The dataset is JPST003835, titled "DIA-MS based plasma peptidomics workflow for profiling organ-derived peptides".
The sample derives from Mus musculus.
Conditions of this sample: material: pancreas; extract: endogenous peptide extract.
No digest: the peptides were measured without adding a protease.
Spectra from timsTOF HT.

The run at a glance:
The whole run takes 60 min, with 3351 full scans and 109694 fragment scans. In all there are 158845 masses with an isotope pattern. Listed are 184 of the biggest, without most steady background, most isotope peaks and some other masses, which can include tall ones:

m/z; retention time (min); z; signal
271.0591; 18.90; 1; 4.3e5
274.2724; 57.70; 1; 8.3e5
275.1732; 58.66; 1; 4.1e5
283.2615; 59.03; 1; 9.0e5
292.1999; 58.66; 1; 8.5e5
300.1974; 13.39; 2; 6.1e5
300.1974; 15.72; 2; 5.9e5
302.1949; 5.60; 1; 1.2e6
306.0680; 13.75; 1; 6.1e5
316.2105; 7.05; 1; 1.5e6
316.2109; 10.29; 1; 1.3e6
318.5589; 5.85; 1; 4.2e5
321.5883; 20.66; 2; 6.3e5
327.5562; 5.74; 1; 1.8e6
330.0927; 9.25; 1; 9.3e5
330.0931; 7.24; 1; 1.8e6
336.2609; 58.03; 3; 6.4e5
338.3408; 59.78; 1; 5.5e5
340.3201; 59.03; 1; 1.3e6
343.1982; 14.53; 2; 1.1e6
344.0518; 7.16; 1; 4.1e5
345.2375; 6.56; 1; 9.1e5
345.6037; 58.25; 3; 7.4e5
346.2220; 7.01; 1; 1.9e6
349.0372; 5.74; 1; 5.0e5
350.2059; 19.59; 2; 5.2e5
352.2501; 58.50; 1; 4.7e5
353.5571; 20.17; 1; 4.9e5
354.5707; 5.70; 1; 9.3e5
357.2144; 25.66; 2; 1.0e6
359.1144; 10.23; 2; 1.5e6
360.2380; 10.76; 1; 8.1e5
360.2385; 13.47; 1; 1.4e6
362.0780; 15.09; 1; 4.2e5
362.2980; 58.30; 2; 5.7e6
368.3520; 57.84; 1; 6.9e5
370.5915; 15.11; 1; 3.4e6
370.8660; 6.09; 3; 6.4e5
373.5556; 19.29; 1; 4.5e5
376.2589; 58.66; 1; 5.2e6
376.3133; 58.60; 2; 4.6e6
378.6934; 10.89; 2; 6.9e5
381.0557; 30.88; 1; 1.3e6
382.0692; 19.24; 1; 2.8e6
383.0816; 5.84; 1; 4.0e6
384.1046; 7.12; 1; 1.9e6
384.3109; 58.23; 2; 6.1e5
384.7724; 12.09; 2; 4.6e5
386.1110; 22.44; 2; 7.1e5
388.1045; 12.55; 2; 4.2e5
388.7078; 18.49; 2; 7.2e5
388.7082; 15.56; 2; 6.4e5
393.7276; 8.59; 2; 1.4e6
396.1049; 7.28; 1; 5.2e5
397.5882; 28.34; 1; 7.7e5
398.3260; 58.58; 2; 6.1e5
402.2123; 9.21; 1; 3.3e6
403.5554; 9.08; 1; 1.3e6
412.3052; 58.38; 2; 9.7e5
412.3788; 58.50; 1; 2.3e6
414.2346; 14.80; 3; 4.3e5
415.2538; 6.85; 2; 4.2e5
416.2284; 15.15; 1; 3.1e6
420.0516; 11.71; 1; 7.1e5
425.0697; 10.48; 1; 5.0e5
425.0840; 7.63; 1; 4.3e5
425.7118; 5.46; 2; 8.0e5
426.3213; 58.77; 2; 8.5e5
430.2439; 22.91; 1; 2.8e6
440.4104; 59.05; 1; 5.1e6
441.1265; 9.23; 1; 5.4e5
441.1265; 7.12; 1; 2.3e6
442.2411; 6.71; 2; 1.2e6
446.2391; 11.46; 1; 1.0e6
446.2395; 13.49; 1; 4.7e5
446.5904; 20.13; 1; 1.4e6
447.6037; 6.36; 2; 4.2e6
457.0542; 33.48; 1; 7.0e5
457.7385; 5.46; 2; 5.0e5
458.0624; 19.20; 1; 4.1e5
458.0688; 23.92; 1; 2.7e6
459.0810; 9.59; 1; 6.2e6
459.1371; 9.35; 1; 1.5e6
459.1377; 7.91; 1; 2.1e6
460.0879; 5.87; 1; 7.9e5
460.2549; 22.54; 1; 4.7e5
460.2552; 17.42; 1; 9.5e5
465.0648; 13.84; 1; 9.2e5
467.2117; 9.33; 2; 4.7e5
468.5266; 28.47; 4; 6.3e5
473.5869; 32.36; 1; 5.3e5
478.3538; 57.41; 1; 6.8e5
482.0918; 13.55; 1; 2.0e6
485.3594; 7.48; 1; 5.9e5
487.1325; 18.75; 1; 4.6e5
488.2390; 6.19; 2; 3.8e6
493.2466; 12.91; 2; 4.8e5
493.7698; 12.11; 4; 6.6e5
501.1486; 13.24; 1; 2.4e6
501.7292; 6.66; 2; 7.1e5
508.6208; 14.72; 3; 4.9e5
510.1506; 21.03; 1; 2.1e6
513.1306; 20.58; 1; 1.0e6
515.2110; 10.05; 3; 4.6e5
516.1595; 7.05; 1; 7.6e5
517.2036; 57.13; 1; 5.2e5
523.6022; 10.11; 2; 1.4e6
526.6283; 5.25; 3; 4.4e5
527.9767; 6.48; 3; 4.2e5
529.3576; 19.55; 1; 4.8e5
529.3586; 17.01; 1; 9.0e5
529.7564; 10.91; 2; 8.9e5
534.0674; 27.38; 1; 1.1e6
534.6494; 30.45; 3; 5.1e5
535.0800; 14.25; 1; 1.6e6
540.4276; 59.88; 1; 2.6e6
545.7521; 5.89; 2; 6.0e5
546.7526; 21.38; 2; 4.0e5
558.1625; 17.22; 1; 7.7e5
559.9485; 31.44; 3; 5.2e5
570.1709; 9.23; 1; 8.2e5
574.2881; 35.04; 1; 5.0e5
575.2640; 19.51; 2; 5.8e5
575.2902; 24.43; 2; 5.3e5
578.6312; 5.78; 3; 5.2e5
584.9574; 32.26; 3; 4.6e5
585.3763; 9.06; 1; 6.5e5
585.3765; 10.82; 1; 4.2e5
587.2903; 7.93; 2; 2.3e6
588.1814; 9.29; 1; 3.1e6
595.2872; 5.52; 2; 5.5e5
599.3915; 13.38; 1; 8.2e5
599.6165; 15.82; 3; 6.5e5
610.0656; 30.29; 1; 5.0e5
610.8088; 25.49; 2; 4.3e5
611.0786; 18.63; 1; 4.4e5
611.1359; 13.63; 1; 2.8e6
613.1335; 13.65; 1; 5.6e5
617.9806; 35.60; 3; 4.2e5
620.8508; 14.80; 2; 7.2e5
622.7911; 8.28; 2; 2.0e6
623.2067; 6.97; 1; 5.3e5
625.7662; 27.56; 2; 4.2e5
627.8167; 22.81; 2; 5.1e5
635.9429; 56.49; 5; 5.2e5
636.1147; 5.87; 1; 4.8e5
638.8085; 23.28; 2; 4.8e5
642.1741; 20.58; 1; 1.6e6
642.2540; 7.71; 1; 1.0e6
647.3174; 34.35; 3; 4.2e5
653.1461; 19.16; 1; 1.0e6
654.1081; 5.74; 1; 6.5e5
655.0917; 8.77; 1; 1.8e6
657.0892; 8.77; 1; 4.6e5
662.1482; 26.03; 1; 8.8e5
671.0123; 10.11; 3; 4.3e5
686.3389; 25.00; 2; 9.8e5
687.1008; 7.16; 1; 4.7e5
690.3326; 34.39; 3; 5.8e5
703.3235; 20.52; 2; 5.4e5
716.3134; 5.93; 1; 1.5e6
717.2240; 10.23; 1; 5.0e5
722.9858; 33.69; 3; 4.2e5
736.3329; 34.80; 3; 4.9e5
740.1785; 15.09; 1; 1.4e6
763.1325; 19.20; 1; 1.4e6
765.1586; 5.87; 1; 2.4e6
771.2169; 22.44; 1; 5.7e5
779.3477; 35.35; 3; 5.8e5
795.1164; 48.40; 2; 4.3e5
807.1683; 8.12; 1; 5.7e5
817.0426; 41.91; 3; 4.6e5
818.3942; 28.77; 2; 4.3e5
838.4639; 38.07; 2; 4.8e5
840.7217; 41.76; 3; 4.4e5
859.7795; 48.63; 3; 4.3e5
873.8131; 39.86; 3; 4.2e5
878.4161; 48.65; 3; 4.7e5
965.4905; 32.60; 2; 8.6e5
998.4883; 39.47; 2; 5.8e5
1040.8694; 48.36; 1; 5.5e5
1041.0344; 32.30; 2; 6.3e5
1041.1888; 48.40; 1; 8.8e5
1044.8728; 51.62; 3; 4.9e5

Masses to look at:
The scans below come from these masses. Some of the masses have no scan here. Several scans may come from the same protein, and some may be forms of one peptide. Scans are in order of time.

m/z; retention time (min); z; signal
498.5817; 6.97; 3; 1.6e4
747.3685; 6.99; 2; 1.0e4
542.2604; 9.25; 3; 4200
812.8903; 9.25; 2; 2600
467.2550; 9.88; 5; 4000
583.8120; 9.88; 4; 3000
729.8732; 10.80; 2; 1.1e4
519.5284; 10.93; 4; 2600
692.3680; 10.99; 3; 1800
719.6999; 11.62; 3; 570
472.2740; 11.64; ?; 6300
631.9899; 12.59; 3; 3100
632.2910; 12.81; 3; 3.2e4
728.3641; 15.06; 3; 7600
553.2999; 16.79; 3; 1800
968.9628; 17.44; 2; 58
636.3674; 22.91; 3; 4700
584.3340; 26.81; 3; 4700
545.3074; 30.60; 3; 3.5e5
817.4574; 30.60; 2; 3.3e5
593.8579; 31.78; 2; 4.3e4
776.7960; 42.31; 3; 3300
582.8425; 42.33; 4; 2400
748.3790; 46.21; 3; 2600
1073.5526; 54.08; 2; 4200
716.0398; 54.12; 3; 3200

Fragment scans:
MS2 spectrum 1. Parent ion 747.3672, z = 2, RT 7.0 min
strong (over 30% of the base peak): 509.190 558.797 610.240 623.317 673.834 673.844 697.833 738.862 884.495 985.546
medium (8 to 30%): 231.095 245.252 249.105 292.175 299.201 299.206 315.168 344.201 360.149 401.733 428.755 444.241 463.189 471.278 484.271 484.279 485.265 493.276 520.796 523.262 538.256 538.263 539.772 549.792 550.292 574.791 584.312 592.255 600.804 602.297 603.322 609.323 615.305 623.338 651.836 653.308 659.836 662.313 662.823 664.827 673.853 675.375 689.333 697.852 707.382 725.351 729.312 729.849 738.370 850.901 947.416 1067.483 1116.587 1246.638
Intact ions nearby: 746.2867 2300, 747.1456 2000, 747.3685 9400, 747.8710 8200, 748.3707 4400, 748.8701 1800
Fragment ions: y(2)-H2O (231.095), y(2) (249.105), b(3) (299.206), int NVT (315.168), int TMET (463.189), b(9)-H2O²⁺ (484.271), b(9)²⁺ (493.276), y(4) (509.190), b(10)-H2O²⁺ (549.792), b(10)-NH3²⁺ (550.292), b(10)²⁺ (558.797), y(5) (610.240), b(11)²⁺ (623.317), y(11)-H2O²⁺ (653.308), y(11)²⁺ (662.313), b(12)-H2O²⁺ (664.827), b(12)²⁺ (673.844), y(12)-NH3²⁺ (689.333), y(12)²⁺ (697.833), precursor-H2O²⁺ (738.370), precursor-NH3²⁺ (738.862), b(8) (884.495), b(9) (985.546), b(10) (1116.587)
Putative IDs:
  VAKESRNVTMETE (secure, 99%)

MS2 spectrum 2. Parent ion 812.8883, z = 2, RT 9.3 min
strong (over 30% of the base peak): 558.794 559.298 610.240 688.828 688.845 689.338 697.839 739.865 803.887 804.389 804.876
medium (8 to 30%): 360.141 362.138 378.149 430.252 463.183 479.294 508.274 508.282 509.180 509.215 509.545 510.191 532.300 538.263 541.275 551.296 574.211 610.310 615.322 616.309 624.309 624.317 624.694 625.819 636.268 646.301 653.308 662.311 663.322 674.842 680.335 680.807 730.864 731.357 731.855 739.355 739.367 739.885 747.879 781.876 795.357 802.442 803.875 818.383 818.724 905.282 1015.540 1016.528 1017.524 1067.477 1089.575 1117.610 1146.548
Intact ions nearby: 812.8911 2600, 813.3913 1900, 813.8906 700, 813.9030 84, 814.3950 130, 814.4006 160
Relative to scan 1, this peptide measures about 131.04 Da heavier. The peaks in common include that scan's y(5), y(11)²⁺ and y(12)²⁺. Moved by the same mass, divided by the ion's charge: scan 1's b(3) to 430.252 (b(4) here), b(8) to 1015.540 (b(9) here), b(9)²⁺ to 558.794 (b(10)²⁺ here), b(10)²⁺ to 624.317 (b(11)²⁺ here), b(11)²⁺ to 688.845 (b(12)²⁺ here).
Fragment ions: y(3)-H2O (360.141), int TME (362.138), y(3) (378.149), b(4) (430.252), b(9)²⁺ (508.274), b(5)-H2O (541.275), b(10)²⁺ (558.794), b(5) (559.298), y(5) (610.240), b(11)-H2O²⁺ (615.322), b(11)²⁺ (624.317), y(11)-H2O²⁺ (653.308), y(11)²⁺ (662.311), b(12)-NH3²⁺ (680.335), y(12)-H2O²⁺ (688.828), b(12)²⁺ (688.845), y(12)²⁺ (697.839), b(13)²⁺ (739.355), precursor-H2O²⁺ (803.887), precursor-NH3²⁺ (804.389), b(9) (1015.540)
Putative IDs:
  MVAKESRNVTMETE (secure, 99%)

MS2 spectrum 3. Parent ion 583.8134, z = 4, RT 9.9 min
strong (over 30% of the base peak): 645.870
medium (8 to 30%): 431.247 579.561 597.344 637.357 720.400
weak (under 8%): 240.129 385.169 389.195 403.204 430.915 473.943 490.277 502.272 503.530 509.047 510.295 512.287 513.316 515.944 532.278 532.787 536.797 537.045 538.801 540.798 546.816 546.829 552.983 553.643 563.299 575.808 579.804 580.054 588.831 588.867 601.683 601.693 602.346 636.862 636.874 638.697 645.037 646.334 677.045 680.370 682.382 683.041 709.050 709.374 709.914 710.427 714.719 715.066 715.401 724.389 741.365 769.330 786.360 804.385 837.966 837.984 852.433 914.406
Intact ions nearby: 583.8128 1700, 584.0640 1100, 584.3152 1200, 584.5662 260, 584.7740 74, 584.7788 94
Fragment ions: b(6)-NH3²⁺ (385.169), y(11)³⁺ (430.915), y(8)²⁺ (490.277), int KQQK (513.316), y(9)²⁺ (546.816), precursor-NH3⁴⁺ (579.561), y(10)-NH3²⁺ (588.831), y(10)²⁺ (597.344), y(15)³⁺ (601.683), y(11)-H2O²⁺ (636.862), y(11)-NH3²⁺ (637.357), y(11)²⁺ (645.870), y(17)³⁺ (682.382), y(12)²⁺ (709.914), y(18)³⁺ (720.400), b(6)-NH3 (769.330), b(6) (786.360), y(14)²⁺ (837.966), b(7) (914.406)
Putative IDs:
  (ac)-MNNQKQQKPTLSGQRFKTR (secure, 99%)

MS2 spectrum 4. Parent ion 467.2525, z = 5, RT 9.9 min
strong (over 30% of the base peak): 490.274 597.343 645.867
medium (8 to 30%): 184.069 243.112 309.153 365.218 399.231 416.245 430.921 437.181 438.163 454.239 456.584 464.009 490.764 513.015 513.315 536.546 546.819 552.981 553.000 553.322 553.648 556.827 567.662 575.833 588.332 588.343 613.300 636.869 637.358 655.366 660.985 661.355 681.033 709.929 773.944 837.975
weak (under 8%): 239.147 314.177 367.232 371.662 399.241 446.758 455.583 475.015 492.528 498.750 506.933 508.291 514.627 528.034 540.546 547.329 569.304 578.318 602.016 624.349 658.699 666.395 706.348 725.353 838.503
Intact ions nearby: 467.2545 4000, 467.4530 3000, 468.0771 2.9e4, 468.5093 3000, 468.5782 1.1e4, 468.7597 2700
The same neutral mass as scan 3, at another charge and at about the same time. Recurring here: scan 3's y(8)²⁺, y(9)²⁺, y(10)²⁺, y(11)²⁺ and y(14)²⁺.
Fragment ions: y(7)²⁺ (446.758), y(8)²⁺ (490.274), int KQQK (513.315), y(9)²⁺ (546.819), y(10)-H2O²⁺ (588.332), y(10)²⁺ (597.343), y(11)-H2O²⁺ (636.869), y(11)-NH3²⁺ (637.358), y(11)²⁺ (645.867), y(13)²⁺ (773.944), y(14)²⁺ (837.975)
Putative IDs:
  (ac)-MNNQKQQKPTLSGQRFKTR (probable, 90%)

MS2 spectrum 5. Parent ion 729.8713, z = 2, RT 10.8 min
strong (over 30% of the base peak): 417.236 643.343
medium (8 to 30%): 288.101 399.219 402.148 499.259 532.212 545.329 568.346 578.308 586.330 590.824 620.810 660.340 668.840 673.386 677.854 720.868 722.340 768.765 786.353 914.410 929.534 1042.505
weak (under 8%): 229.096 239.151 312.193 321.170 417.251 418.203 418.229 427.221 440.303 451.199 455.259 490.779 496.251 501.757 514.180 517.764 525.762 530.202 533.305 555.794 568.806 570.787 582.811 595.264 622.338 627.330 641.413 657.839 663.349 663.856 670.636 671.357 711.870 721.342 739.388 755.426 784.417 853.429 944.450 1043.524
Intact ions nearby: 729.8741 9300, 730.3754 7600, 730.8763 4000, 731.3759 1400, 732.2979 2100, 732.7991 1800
Fragment ions: b(2) (288.101), int PTL (312.193), y(4)-H2O (399.219), b(3) (402.148), y(4) (417.236), int QKPT (455.259), int NQKQ (499.259), b(4) (530.202), y(5) (545.329), y(10)²⁺ (586.330), b(10)²⁺ (620.810), y(11)²⁺ (643.343), b(11)-NH3²⁺ (668.840), y(6) (673.386), precursor-H2O²⁺ (720.868), y(7)-NH3 (784.417), b(6) (786.353), b(7) (914.410), y(8) (929.534), b(8) (1042.505)
Putative IDs:
  (ac)-MNNQKQQKPTLS (secure, 99%)

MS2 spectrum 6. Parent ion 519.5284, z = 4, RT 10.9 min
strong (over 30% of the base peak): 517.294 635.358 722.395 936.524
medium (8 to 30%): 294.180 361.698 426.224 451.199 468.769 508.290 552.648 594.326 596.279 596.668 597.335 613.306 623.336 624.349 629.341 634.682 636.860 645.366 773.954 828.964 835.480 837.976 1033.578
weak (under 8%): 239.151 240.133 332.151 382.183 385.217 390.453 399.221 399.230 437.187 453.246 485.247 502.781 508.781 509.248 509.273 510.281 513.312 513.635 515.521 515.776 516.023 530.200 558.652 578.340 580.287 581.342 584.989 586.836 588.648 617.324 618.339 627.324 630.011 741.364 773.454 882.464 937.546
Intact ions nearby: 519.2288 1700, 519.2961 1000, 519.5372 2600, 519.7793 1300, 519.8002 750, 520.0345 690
Relative to scan 3, this peptide measures about 257.14 Da lighter. Shifted by that mass, divided by the ion's charge: scan 3's y(8)²⁺ to 361.698 (y(6)²⁺ here), y(10)²⁺ to 468.769 (y(8)²⁺ here), y(11)²⁺ to 517.294 (y(9)²⁺ here), y(12)²⁺ to 581.342 (y(10)²⁺ here), y(17)³⁺ to 596.668 (y(15)³⁺ here).
Fragment ions: y(2) (294.180), y(6)²⁺ (361.698), int QKQ (385.217), int PTLS (399.221), y(8)²⁺ (468.769), int NNQK (485.247), y(9)-H2O²⁺ (508.290), y(9)-NH3²⁺ (508.781), int KQQK (513.312), y(9)²⁺ (517.294), b(4) (530.200), y(14)³⁺ (558.652), y(4) (578.340), y(10)²⁺ (581.342), y(15)³⁺ (596.668), y(5)-NH3 (618.339), y(16)³⁺ (634.682), y(5) (635.358), y(11)-NH3²⁺ (636.860), y(11)²⁺ (645.366), y(6) (722.395), y(13)²⁺ (773.454), y(13)²⁺ M+1 (773.954), y(14)-NH3²⁺ (828.964), y(7) (835.480), b(15)-H2O²⁺ (882.464), y(8) (936.524), y(9) (1033.578)
Putative IDs:
  (ac)-MNNQKQQKPTLSGQRFK (secure, 99%)

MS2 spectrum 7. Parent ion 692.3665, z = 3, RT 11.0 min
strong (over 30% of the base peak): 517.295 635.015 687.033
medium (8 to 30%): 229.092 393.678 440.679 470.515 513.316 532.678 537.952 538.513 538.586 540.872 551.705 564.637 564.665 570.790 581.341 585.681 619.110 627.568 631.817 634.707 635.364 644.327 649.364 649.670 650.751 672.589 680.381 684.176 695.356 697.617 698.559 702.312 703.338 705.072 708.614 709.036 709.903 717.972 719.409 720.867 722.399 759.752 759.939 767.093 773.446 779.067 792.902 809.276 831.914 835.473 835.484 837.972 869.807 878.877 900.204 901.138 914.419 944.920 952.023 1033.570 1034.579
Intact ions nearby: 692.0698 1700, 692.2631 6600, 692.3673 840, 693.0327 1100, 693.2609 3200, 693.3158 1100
The same neutral mass as scan 6, in a different charge state and at about the same time. Recurring here: that scan's y(5), y(6), y(7), y(9), y(9)²⁺, y(10)²⁺ and y(13)²⁺.
Fragment ions: b(6)²⁺ (393.678), int KQQK (513.316), y(9)²⁺ (517.295), y(10)²⁺ (581.341), y(5) (635.364), b(12)²⁺ (720.867), y(6) (722.399), y(13)²⁺ (773.446), y(7) (835.473), b(7) (914.419), y(9) (1033.570), y(9) M+1 (1034.579)
Putative IDs:
  (ac)-MNNQKQQKPTLSGQRFK (probable, 90%)

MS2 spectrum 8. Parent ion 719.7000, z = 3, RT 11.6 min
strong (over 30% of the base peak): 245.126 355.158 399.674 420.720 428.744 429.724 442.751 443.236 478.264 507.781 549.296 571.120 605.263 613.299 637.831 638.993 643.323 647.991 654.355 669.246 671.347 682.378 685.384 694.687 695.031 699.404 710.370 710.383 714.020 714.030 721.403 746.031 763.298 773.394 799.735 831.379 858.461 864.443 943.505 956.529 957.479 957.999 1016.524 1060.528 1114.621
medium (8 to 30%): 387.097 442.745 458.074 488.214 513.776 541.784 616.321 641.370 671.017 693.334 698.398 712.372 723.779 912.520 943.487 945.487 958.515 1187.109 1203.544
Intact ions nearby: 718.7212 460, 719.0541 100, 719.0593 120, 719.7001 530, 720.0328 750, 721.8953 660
Fragment ions: y(4)-H2O (355.158), y(9)-H2O²⁺ (420.720), y(9)²⁺ (429.724), b(9)²⁺ (442.745), b(10)²⁺ (478.264), b(11)²⁺ (513.776), b(12)²⁺ (549.296), b(7) (641.370), b(8) (698.398), precursor-NH3³⁺ (714.020), b(18)²⁺ (864.443), b(20)²⁺ (957.479)
Putative IDs:
  AVVRASGGWAAASDSRKGGEPAG (probable, 90%)

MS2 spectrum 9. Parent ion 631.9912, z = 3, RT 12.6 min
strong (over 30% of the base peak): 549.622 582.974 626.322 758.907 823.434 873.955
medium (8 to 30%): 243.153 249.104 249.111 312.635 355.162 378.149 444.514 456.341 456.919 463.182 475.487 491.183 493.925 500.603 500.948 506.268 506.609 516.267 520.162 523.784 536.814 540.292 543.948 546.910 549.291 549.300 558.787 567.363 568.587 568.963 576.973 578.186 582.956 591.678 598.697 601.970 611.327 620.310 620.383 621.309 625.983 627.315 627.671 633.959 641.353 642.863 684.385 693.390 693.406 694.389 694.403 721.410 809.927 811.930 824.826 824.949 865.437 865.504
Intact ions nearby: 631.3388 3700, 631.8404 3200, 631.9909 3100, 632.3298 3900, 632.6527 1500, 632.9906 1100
Relative to scan 2, this peptide measures about 269.19 Da heavier. Shared peaks include that scan's y(3). Shifted by that mass, divided by the ion's charge: that scan's b(9)²⁺ to 642.863 (b(11)²⁺ here), b(10)²⁺ to 693.390 (b(12)²⁺ here), b(11)²⁺ to 758.907 (b(13)²⁺ here), b(12)²⁺ to 823.434 (b(14)²⁺ here), b(13)²⁺ to 873.955 (b(15)²⁺ here).
Fragment ions: y(2) (249.111), y(3) (378.149), y(4)-H2O (491.183), precursor-H2O³⁺ (625.983), precursor-NH3³⁺ (626.322), b(11)²⁺ (642.863), b(12)-H2O²⁺ (684.385), b(12)²⁺ (693.390), b(13)²⁺ (758.907), b(14)²⁺ (823.434), b(15)-NH3²⁺ (865.437), b(15)²⁺ (873.955)
Putative IDs:
  RLMVAKESRNVTMETE (probable, 90%)

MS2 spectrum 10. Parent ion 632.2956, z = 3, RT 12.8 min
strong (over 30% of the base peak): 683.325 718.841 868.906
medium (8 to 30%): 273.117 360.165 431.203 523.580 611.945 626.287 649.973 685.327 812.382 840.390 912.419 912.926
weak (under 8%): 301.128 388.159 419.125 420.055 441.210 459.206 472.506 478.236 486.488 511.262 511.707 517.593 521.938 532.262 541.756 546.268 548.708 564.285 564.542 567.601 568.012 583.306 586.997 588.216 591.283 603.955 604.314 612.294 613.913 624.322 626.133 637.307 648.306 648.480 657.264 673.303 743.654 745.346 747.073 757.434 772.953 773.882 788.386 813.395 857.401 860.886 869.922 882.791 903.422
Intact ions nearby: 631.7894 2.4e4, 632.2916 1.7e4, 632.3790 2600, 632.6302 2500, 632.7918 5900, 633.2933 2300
Fragment ions: b(4) (273.117), int GGW (301.128), int SGGW (388.159), a(5) (431.203), b(5) (459.206), y(10)²⁺ (511.262), y(12)²⁺ (612.294), precursor-H2O³⁺ (626.287), y(14)²⁺ (683.325), y(15)²⁺ (718.841), y(17)²⁺ (840.390), b(19)²⁺ (857.401), y(18)²⁺ (868.906), y(19)-H2O²⁺ (903.422), y(19)²⁺ (912.419), y(19)²⁺ M+1 (912.926)
Putative IDs:
  ASGGWAAASDSRKGGEPAGY (probable, 90%)

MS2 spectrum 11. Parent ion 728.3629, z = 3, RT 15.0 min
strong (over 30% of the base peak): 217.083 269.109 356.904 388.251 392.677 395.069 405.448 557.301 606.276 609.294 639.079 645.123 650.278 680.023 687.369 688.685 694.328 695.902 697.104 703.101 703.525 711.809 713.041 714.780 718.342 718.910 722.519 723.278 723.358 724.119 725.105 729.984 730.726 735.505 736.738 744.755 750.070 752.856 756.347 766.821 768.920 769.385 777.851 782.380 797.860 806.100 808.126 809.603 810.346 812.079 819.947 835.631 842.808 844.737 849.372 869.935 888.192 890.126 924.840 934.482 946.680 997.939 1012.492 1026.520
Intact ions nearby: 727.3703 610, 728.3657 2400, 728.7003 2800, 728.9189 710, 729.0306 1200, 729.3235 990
Fragment ions: nothing assigned
Putative IDs: no peptide assigned

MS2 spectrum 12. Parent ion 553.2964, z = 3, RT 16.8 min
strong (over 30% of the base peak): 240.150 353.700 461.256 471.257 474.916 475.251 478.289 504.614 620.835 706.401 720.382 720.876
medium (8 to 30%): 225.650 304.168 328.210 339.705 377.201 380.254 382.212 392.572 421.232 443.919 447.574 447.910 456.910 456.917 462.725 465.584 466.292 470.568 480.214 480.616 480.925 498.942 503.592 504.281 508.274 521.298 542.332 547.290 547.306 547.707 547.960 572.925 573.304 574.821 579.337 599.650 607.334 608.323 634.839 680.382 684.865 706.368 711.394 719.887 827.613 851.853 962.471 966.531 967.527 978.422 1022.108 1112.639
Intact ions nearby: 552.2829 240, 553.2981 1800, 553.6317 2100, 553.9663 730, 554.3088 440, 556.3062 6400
Fragment ions: b(5)²⁺ (304.168), b(6)²⁺ (353.700), b(7)²⁺ (382.212), b(4)-NH3 (461.256), b(8)²⁺ (475.251), b(4) (478.289), precursor-H2O³⁺ (547.290), a(5) (579.337), b(5) (607.334), b(10)²⁺ (620.835), b(11)²⁺ (684.865), b(6) (706.401), b(12)²⁺ (720.382)
Putative IDs:
  RLAHEVGWKYQAVT (secure, 99%)

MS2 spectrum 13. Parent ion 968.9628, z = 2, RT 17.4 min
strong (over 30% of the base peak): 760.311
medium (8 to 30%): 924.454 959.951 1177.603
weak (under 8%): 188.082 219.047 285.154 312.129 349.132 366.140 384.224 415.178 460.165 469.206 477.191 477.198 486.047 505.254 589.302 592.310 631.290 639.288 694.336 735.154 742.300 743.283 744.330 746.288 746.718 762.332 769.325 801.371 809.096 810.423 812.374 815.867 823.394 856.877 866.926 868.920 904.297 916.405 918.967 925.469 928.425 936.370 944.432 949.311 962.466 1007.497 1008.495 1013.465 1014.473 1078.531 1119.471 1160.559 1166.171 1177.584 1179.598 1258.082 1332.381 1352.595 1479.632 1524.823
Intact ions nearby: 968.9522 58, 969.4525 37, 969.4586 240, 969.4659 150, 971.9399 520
Fragment ions: b(3) (285.154), y(4) (349.132), b(4) (384.224), y(5)-NH3 (460.165), int PGEQG (469.206), y(5) (477.191), b(12)²⁺ (589.302), y(8)-H2O (742.300), y(8)-NH3 (743.283), y(8) (760.311), b(8) (810.423), b(17)²⁺ (823.394), b(18)²⁺ (866.926), y(10) (916.405), b(9) (924.454), precursor-H2O²⁺ (959.951), y(11) (1013.465), b(11) (1078.531), b(12)-NH3 (1160.559), b(12) (1177.603)
Putative IDs:
  GLNVTTSHNPGVPGEQGSGE (probable, 90%)

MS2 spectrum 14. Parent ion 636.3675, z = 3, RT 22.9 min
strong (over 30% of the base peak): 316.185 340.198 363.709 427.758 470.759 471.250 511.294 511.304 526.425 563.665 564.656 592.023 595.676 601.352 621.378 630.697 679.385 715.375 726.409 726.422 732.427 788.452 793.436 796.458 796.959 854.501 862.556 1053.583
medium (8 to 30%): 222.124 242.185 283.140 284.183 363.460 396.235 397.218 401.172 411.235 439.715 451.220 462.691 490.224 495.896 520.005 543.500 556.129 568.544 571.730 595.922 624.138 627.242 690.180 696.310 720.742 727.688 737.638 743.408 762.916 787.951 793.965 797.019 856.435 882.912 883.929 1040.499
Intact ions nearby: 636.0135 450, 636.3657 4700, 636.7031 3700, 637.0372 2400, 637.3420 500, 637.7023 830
Fragment ions: int PAN (283.140), y(3) (316.185), b(7)²⁺ (340.198), y(7)²⁺ (363.709), b(8)²⁺ (397.218), int PGKQ (411.235), y(8)²⁺ (427.758), b(9)²⁺ (470.759), b(5) (511.294), precursor-NH3³⁺ (630.697), b(7) (679.385), y(7) (726.409), b(14)²⁺ (732.427), b(15)-NH3²⁺ (787.951), b(15)-NH3²⁺ M+1 (788.452), b(8) (793.436), b(15)²⁺ (796.458), b(15)²⁺ M+1 (796.959), y(8) (854.501), b(10) (1053.583)
Putative IDs:
  RVAPSPANFIKPGKQPLS (probable, 90%)

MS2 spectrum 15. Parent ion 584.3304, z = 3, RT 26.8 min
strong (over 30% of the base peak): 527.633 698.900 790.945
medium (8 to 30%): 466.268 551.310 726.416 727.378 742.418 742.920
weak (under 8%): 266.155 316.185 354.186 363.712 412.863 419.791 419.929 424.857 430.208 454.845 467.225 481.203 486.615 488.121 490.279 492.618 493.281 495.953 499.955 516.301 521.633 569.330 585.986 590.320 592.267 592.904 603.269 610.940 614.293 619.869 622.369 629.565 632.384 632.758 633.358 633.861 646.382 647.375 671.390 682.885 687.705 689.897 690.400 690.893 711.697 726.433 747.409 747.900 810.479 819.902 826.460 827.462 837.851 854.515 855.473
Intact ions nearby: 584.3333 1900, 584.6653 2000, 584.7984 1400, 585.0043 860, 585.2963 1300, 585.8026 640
Compared with scan 14, the neutral mass is about 156.11 Da lighter. Shared peaks include scan 14's y(3), y(7), y(7)²⁺ and y(8).
Fragment ions: y(3) (316.185), y(7)²⁺ (363.712), int PANF (430.208), int PSPAN (467.225), y(15)³⁺ (527.633), y(16)³⁺ (551.310), int PSPANF (614.293), int PANFIK (671.390), y(13)-H2O²⁺ (689.897), y(13)-NH3²⁺ (690.400), y(13)²⁺ (698.900), y(7) (726.416), y(14)²⁺ (742.418), y(14)²⁺ M+1 (742.920), y(15)²⁺ (790.945), y(16)²⁺ (826.460), y(8) (854.515)
Putative IDs:
  VAPSPANFIKPGKQPLS (probable, 90%)

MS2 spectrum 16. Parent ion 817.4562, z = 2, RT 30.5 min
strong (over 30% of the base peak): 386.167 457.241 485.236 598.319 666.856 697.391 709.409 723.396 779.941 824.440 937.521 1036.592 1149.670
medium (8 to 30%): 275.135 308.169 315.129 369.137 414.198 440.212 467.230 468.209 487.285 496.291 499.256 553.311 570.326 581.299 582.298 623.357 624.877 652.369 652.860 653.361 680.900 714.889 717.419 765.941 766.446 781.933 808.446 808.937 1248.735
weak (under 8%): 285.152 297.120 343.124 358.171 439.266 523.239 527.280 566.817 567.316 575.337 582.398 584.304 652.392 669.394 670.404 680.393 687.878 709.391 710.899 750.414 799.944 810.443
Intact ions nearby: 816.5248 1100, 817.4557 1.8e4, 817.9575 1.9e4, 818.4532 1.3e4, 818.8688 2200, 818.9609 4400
Fragment ions: int EGQ-H2O (297.120), int GHL (308.169), int EGQ (315.129), a(4) (358.171), b(4)-NH3 (369.137), b(4) (386.167), int EGQV (414.198), y(4) (439.266), a(5) (457.241), b(5)-H2O (467.230), b(5)-NH3 (468.209), b(5) (485.236), y(5) (496.291), a(6) (570.326), y(11)²⁺ (575.337), b(6)-NH3 (581.299), b(6) (598.319), y(12)²⁺ (624.877), y(6) (652.392), b(13)²⁺ (666.856), a(7) (669.394), y(13)-NH3²⁺ (680.393), y(13)-NH3²⁺ M+1 (680.900), b(7) (697.391), y(7) (709.409), b(14)-NH3²⁺ (714.889), y(14)²⁺ (717.419), b(14)²⁺ (723.396), b(15)²⁺ (779.941), y(15)²⁺ (781.933), precursor-H2O²⁺ (808.446), precursor-NH3²⁺ (808.937), y(8) (824.440), y(9) (937.521), y(10) (1036.592), y(11) (1149.670), y(12) (1248.735)
Putative IDs:
  AEGQVLVLDGRGHLLG (secure, 99%)

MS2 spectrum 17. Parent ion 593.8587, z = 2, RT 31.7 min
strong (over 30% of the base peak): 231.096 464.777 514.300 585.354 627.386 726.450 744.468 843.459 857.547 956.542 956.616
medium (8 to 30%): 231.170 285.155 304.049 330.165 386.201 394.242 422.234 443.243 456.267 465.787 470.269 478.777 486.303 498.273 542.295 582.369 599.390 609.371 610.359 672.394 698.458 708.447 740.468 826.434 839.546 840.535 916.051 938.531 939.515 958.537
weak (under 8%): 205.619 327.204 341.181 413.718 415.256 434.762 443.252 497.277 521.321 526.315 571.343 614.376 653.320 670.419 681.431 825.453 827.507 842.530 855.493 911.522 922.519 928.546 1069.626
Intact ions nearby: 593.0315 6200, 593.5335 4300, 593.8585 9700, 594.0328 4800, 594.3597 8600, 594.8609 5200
Fragment ions: b(2) (231.096), y(2) (231.170), int NGL (285.155), b(3) (330.165), b(8)-NH3²⁺ (413.718), a(4) (415.256), b(8)²⁺ (422.234), b(4) (443.252), b(9)²⁺ (478.777), b(10)-H2O²⁺ (526.315), b(5) (571.343), b(6) (672.394), y(7)-H2O (726.450), y(7) (744.468), b(8)-H2O (825.453), b(8)-NH3 (826.434), y(8)-H2O (839.546), b(8) (843.459), y(8) (857.547), a(9) (928.546), b(9)-H2O (938.531), b(9)-NH3 (939.515), b(9) (956.542), y(9) (956.616), b(10) (1069.626)
Putative IDs:
  TEVLKTNGLLV (secure, 99%)

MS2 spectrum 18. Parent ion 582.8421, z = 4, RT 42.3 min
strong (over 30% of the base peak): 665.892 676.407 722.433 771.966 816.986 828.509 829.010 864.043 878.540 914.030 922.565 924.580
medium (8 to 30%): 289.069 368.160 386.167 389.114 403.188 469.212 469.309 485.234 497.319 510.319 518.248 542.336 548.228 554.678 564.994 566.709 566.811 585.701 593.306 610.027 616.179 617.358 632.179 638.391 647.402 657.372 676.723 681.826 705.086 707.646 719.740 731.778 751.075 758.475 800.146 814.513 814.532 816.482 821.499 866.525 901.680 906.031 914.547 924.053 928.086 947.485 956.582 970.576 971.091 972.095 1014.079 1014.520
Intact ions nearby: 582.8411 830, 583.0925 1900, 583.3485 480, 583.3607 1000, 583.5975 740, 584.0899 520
Relative to scan 16, the neutral mass is about 694.44 Da heavier. Shared peaks include that scan's b(4) and b(5). Shifted by that mass, divided by the ion's charge: scan 16's b(13)²⁺ to 1014.079 (b(20)²⁺ here), y(11)²⁺ to 922.565 (y(18)²⁺ here), y(12)²⁺ to 972.095 (y(19)²⁺ here).
Fragment ions: b(4)-H2O (368.160), b(4) (386.167), b(5) (485.234), y(16)²⁺ (816.482), y(16)²⁺ M+1 (816.986), y(18)²⁺ (922.565), y(19)²⁺ (972.095), b(20)²⁺ (1014.079)
Putative IDs:
  AEGQVLVLDGRGHLLGRLAAIVA (uncertain, 60%)

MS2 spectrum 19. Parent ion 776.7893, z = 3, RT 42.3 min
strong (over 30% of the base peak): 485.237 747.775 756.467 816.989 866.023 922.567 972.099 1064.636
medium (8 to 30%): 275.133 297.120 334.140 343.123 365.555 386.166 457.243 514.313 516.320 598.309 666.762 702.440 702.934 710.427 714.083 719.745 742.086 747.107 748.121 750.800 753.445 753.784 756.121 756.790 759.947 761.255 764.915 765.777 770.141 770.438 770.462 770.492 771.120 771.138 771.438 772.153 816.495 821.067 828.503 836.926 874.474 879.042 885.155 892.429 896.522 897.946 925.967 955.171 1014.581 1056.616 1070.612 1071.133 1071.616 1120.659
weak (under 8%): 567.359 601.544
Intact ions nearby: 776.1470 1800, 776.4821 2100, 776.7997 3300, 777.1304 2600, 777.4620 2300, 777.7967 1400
Against scan 16, this peptide measures about 694.45 Da heavier. Shared peaks include scan 16's b(4), b(5) and b(6). Shifted by that mass, divided by the ion's charge: scan 16's b(14)²⁺ to 1070.612 (b(21)²⁺ here), y(11)²⁺ to 922.567 (y(18)²⁺ here), y(12)²⁺ to 972.099 (y(19)²⁺ here), y(14)²⁺ to 1064.636 (y(21)²⁺ here).
Fragment ions: b(4) (386.166), a(5) (457.243), b(5) (485.237), y(11)²⁺ (567.359), b(6) (598.309), y(14)²⁺ (702.440), y(15)²⁺ (759.947), y(8) (770.492), precursor-NH3³⁺ (771.120), b(15)-NH3²⁺ (771.438), y(16)²⁺ (816.495), y(17)²⁺ (866.023), y(18)²⁺ (922.567), y(19)²⁺ (972.099), y(21)²⁺ (1064.636), b(21)²⁺ (1070.612), y(22)-NH3²⁺ (1120.659)
Putative IDs:
  AEGQVLVLDGRGHLLGRLAAIVA (probable, 90%)

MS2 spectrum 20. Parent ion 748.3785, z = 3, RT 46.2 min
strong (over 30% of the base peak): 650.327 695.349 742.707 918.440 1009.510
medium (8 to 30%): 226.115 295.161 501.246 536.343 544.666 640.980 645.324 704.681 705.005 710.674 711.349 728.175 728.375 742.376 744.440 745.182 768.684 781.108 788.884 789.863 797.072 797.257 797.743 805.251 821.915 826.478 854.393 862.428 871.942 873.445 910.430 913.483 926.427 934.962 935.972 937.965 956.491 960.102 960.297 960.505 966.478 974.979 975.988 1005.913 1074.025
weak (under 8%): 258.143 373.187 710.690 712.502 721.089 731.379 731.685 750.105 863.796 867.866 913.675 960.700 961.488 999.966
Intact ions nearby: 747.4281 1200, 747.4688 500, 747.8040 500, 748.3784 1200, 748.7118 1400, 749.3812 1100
Fragment ions: b(2) (226.115), y(2) (295.161), b(3) (373.187), b(4) (501.246), y(4) (536.343), y(12)²⁺ (728.375), precursor-H2O³⁺ (742.376), precursor-NH3³⁺ (742.707), b(13)²⁺ (789.863), b(14)²⁺ (854.393), y(14)²⁺ (871.942), b(15)²⁺ (918.440), y(15)²⁺ (935.972), b(16)-NH3²⁺ (966.478), b(16)²⁺ (974.979), y(16)²⁺ (1009.510)
Putative IDs:
  PQFQTWEEFSRAAEKLYL (probable, 90%)

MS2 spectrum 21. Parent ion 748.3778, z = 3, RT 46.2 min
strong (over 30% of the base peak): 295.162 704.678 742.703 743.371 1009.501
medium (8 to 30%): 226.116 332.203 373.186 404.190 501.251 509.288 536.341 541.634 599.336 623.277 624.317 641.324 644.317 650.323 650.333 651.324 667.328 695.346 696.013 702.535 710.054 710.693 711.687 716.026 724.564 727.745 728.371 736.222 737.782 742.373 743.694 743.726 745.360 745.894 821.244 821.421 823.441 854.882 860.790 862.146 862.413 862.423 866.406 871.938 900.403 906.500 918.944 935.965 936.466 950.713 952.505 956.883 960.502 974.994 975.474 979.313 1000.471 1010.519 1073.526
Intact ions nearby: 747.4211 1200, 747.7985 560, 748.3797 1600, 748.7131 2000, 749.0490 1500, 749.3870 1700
The same precursor as scan 20 and at about the same time. Recurring here: scan 20's b(4), b(16)²⁺, y(2), y(4), y(12)²⁺, y(14)²⁺, y(15)²⁺ and y(16)²⁺.
Fragment ions: b(2) (226.116), y(2) (295.162), b(3) (373.186), int QFQ (404.190), b(4) (501.251), y(4) (536.341), y(10)²⁺ (599.336), y(15)³⁺ (624.317), y(17)³⁺ (716.026), y(12)²⁺ (728.371), precursor-H2O³⁺ (742.373), precursor-NH3³⁺ (742.703), b(12)-H2O²⁺ (745.360), y(13)²⁺ (821.421), y(14)²⁺ (871.938), b(7)-NH3 (900.403), y(15)²⁺ (935.965), y(15)²⁺ M+1 (936.466), b(16)²⁺ (974.994), y(16)²⁺ (1009.501), y(17)²⁺ (1073.526)
Putative IDs:
  PQFQTWEEFSRAAEKLYL (secure, 99%)

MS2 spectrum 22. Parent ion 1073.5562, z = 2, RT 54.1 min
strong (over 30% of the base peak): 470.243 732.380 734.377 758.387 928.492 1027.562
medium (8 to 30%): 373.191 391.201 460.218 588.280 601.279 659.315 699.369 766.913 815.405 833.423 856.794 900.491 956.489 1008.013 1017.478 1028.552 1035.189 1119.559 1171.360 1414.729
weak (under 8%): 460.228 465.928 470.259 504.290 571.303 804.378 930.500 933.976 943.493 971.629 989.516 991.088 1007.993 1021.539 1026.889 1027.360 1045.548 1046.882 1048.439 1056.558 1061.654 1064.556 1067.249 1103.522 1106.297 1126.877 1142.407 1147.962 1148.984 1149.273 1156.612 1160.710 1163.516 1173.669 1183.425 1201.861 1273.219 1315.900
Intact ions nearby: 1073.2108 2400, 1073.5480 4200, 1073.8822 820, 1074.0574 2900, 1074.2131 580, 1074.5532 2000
Fragment ions: y(3)-H2O (373.191), y(3) (391.201), b(5) (460.218), int PMLQ (470.243), y(4) (504.290), b(6) (588.280), b(7) (659.315), y(6) (732.380), b(8) (758.387), b(9) (815.405), y(7) (833.423), a(10) (900.491), b(10) (928.492), b(11) (1027.562), precursor-H2O²⁺ (1064.556), y(10) (1119.559), b(15) (1414.729)
Putative IDs:
  AGAPYQAVGLVQGTTPMLQML (secure, 99%)

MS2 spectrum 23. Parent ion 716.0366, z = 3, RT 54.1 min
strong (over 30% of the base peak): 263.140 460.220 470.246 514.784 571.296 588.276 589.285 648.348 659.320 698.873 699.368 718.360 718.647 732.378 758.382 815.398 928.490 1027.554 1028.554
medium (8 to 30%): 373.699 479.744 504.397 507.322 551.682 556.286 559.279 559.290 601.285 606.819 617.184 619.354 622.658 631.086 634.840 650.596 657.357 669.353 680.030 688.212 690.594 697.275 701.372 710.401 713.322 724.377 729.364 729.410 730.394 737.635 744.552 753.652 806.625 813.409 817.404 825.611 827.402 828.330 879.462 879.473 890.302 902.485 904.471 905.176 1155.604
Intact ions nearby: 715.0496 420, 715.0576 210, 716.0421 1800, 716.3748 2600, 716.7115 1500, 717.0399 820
Same neutral mass as scan 22, at another charge and at about the same time. The peaks in common include scan 22's b(5), b(6), b(7), b(8), b(9), b(10), b(11) and y(6).
Fragment ions: y(2) (263.140), b(5) (460.220), int PMLQ (470.246), int PYQAV (559.290), b(6) (588.276), int PMLQM (601.285), b(7) (659.320), y(6) (732.378), b(8) (758.382), b(9) (815.398), b(10) (928.490), b(11) (1027.554), b(12) (1155.604)
Putative IDs:
  AGAPYQAVGLVQGTTPMLQML (secure, 99%)

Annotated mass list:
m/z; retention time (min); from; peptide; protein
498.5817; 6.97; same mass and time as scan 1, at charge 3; VAKESRNVTMETE; Srp9
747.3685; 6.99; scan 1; VAKESRNVTMETE; Srp9
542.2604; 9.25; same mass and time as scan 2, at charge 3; MVAKESRNVTMETE; Srp9
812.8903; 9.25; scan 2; MVAKESRNVTMETE; Srp9
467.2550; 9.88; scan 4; (ac)-MNNQKQQKPTLSGQRFKTR; Bzw1
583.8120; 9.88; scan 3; (ac)-MNNQKQQKPTLSGQRFKTR; Bzw1
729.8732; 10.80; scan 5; (ac)-MNNQKQQKPTLS; Bzw1
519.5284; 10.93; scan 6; (ac)-MNNQKQQKPTLSGQRFK; Bzw1
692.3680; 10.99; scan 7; (ac)-MNNQKQQKPTLSGQRFK; Bzw1
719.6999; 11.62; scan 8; AVVRASGGWAAASDSRKGGEPAG; Ggt1
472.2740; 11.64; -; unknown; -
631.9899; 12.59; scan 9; RLMVAKESRNVTMETE; Srp9
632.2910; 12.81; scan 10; ASGGWAAASDSRKGGEPAGY; Ggt1
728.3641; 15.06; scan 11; unknown; -
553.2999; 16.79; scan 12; RLAHEVGWKYQAVT; Rpl13a
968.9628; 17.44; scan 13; GLNVTTSHNPGVPGEQGSGE; Phgdh
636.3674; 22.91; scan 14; RVAPSPANFIKPGKQPLS; Ggt1
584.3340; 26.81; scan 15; VAPSPANFIKPGKQPLS; Ggt1
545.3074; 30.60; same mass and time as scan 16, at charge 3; AEGQVLVLDGRGHLLG; Rpl13a
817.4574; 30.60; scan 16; AEGQVLVLDGRGHLLG; Rpl13a
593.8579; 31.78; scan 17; TEVLKTNGLLV; Rpl13a
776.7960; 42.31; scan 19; AEGQVLVLDGRGHLLGRLAAIVA; Rpl13a
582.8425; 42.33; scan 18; AEGQVLVLDGRGHLLGRLAAIVA (uncertain); Rpl13a, if the peptide is right
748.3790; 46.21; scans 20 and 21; PQFQTWEEFSRAAEKLYL; Srp9
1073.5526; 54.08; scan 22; AGAPYQAVGLVQGTTPMLQML; Phgdh
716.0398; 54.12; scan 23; AGAPYQAVGLVQGTTPMLQML; Phgdh

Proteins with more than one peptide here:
- Scans 1, 2, 9, 20 and 21: 4 peptides of Signal recognition particle 9 kDa protein (Srp9, P49962). These scans cover residues 2-19 and 71-86 of its 86 residues.
- Scans 3, 4, 5, 6 and 7: 3 peptides of eIF5-mimic protein 2 (Bzw1, Q9CQC6). These scans cover residues 1-19 of its 419 residues.
- Scans 8, 10, 14 and 15: 4 peptides of Glutathione hydrolase 1 proenzyme (Ggt1, Q60928). These scans cover residues 433-450 and 545-568 of its 568 residues.
- Scans 12, 16, 17 and 19: 4 peptides of Large ribosomal subunit protein uL13 (Rpl13a, P19253). These scans cover residues 2-24, 140-153 and 193-203 of its 203 residues. Scan 18 may belong here too.
- Scans 13, 22 and 23: 2 peptides of D-3-phosphoglycerate dehydrogenase (Phgdh, Q61753). These scans cover residues 401-420 and 428-448 of its 533 residues.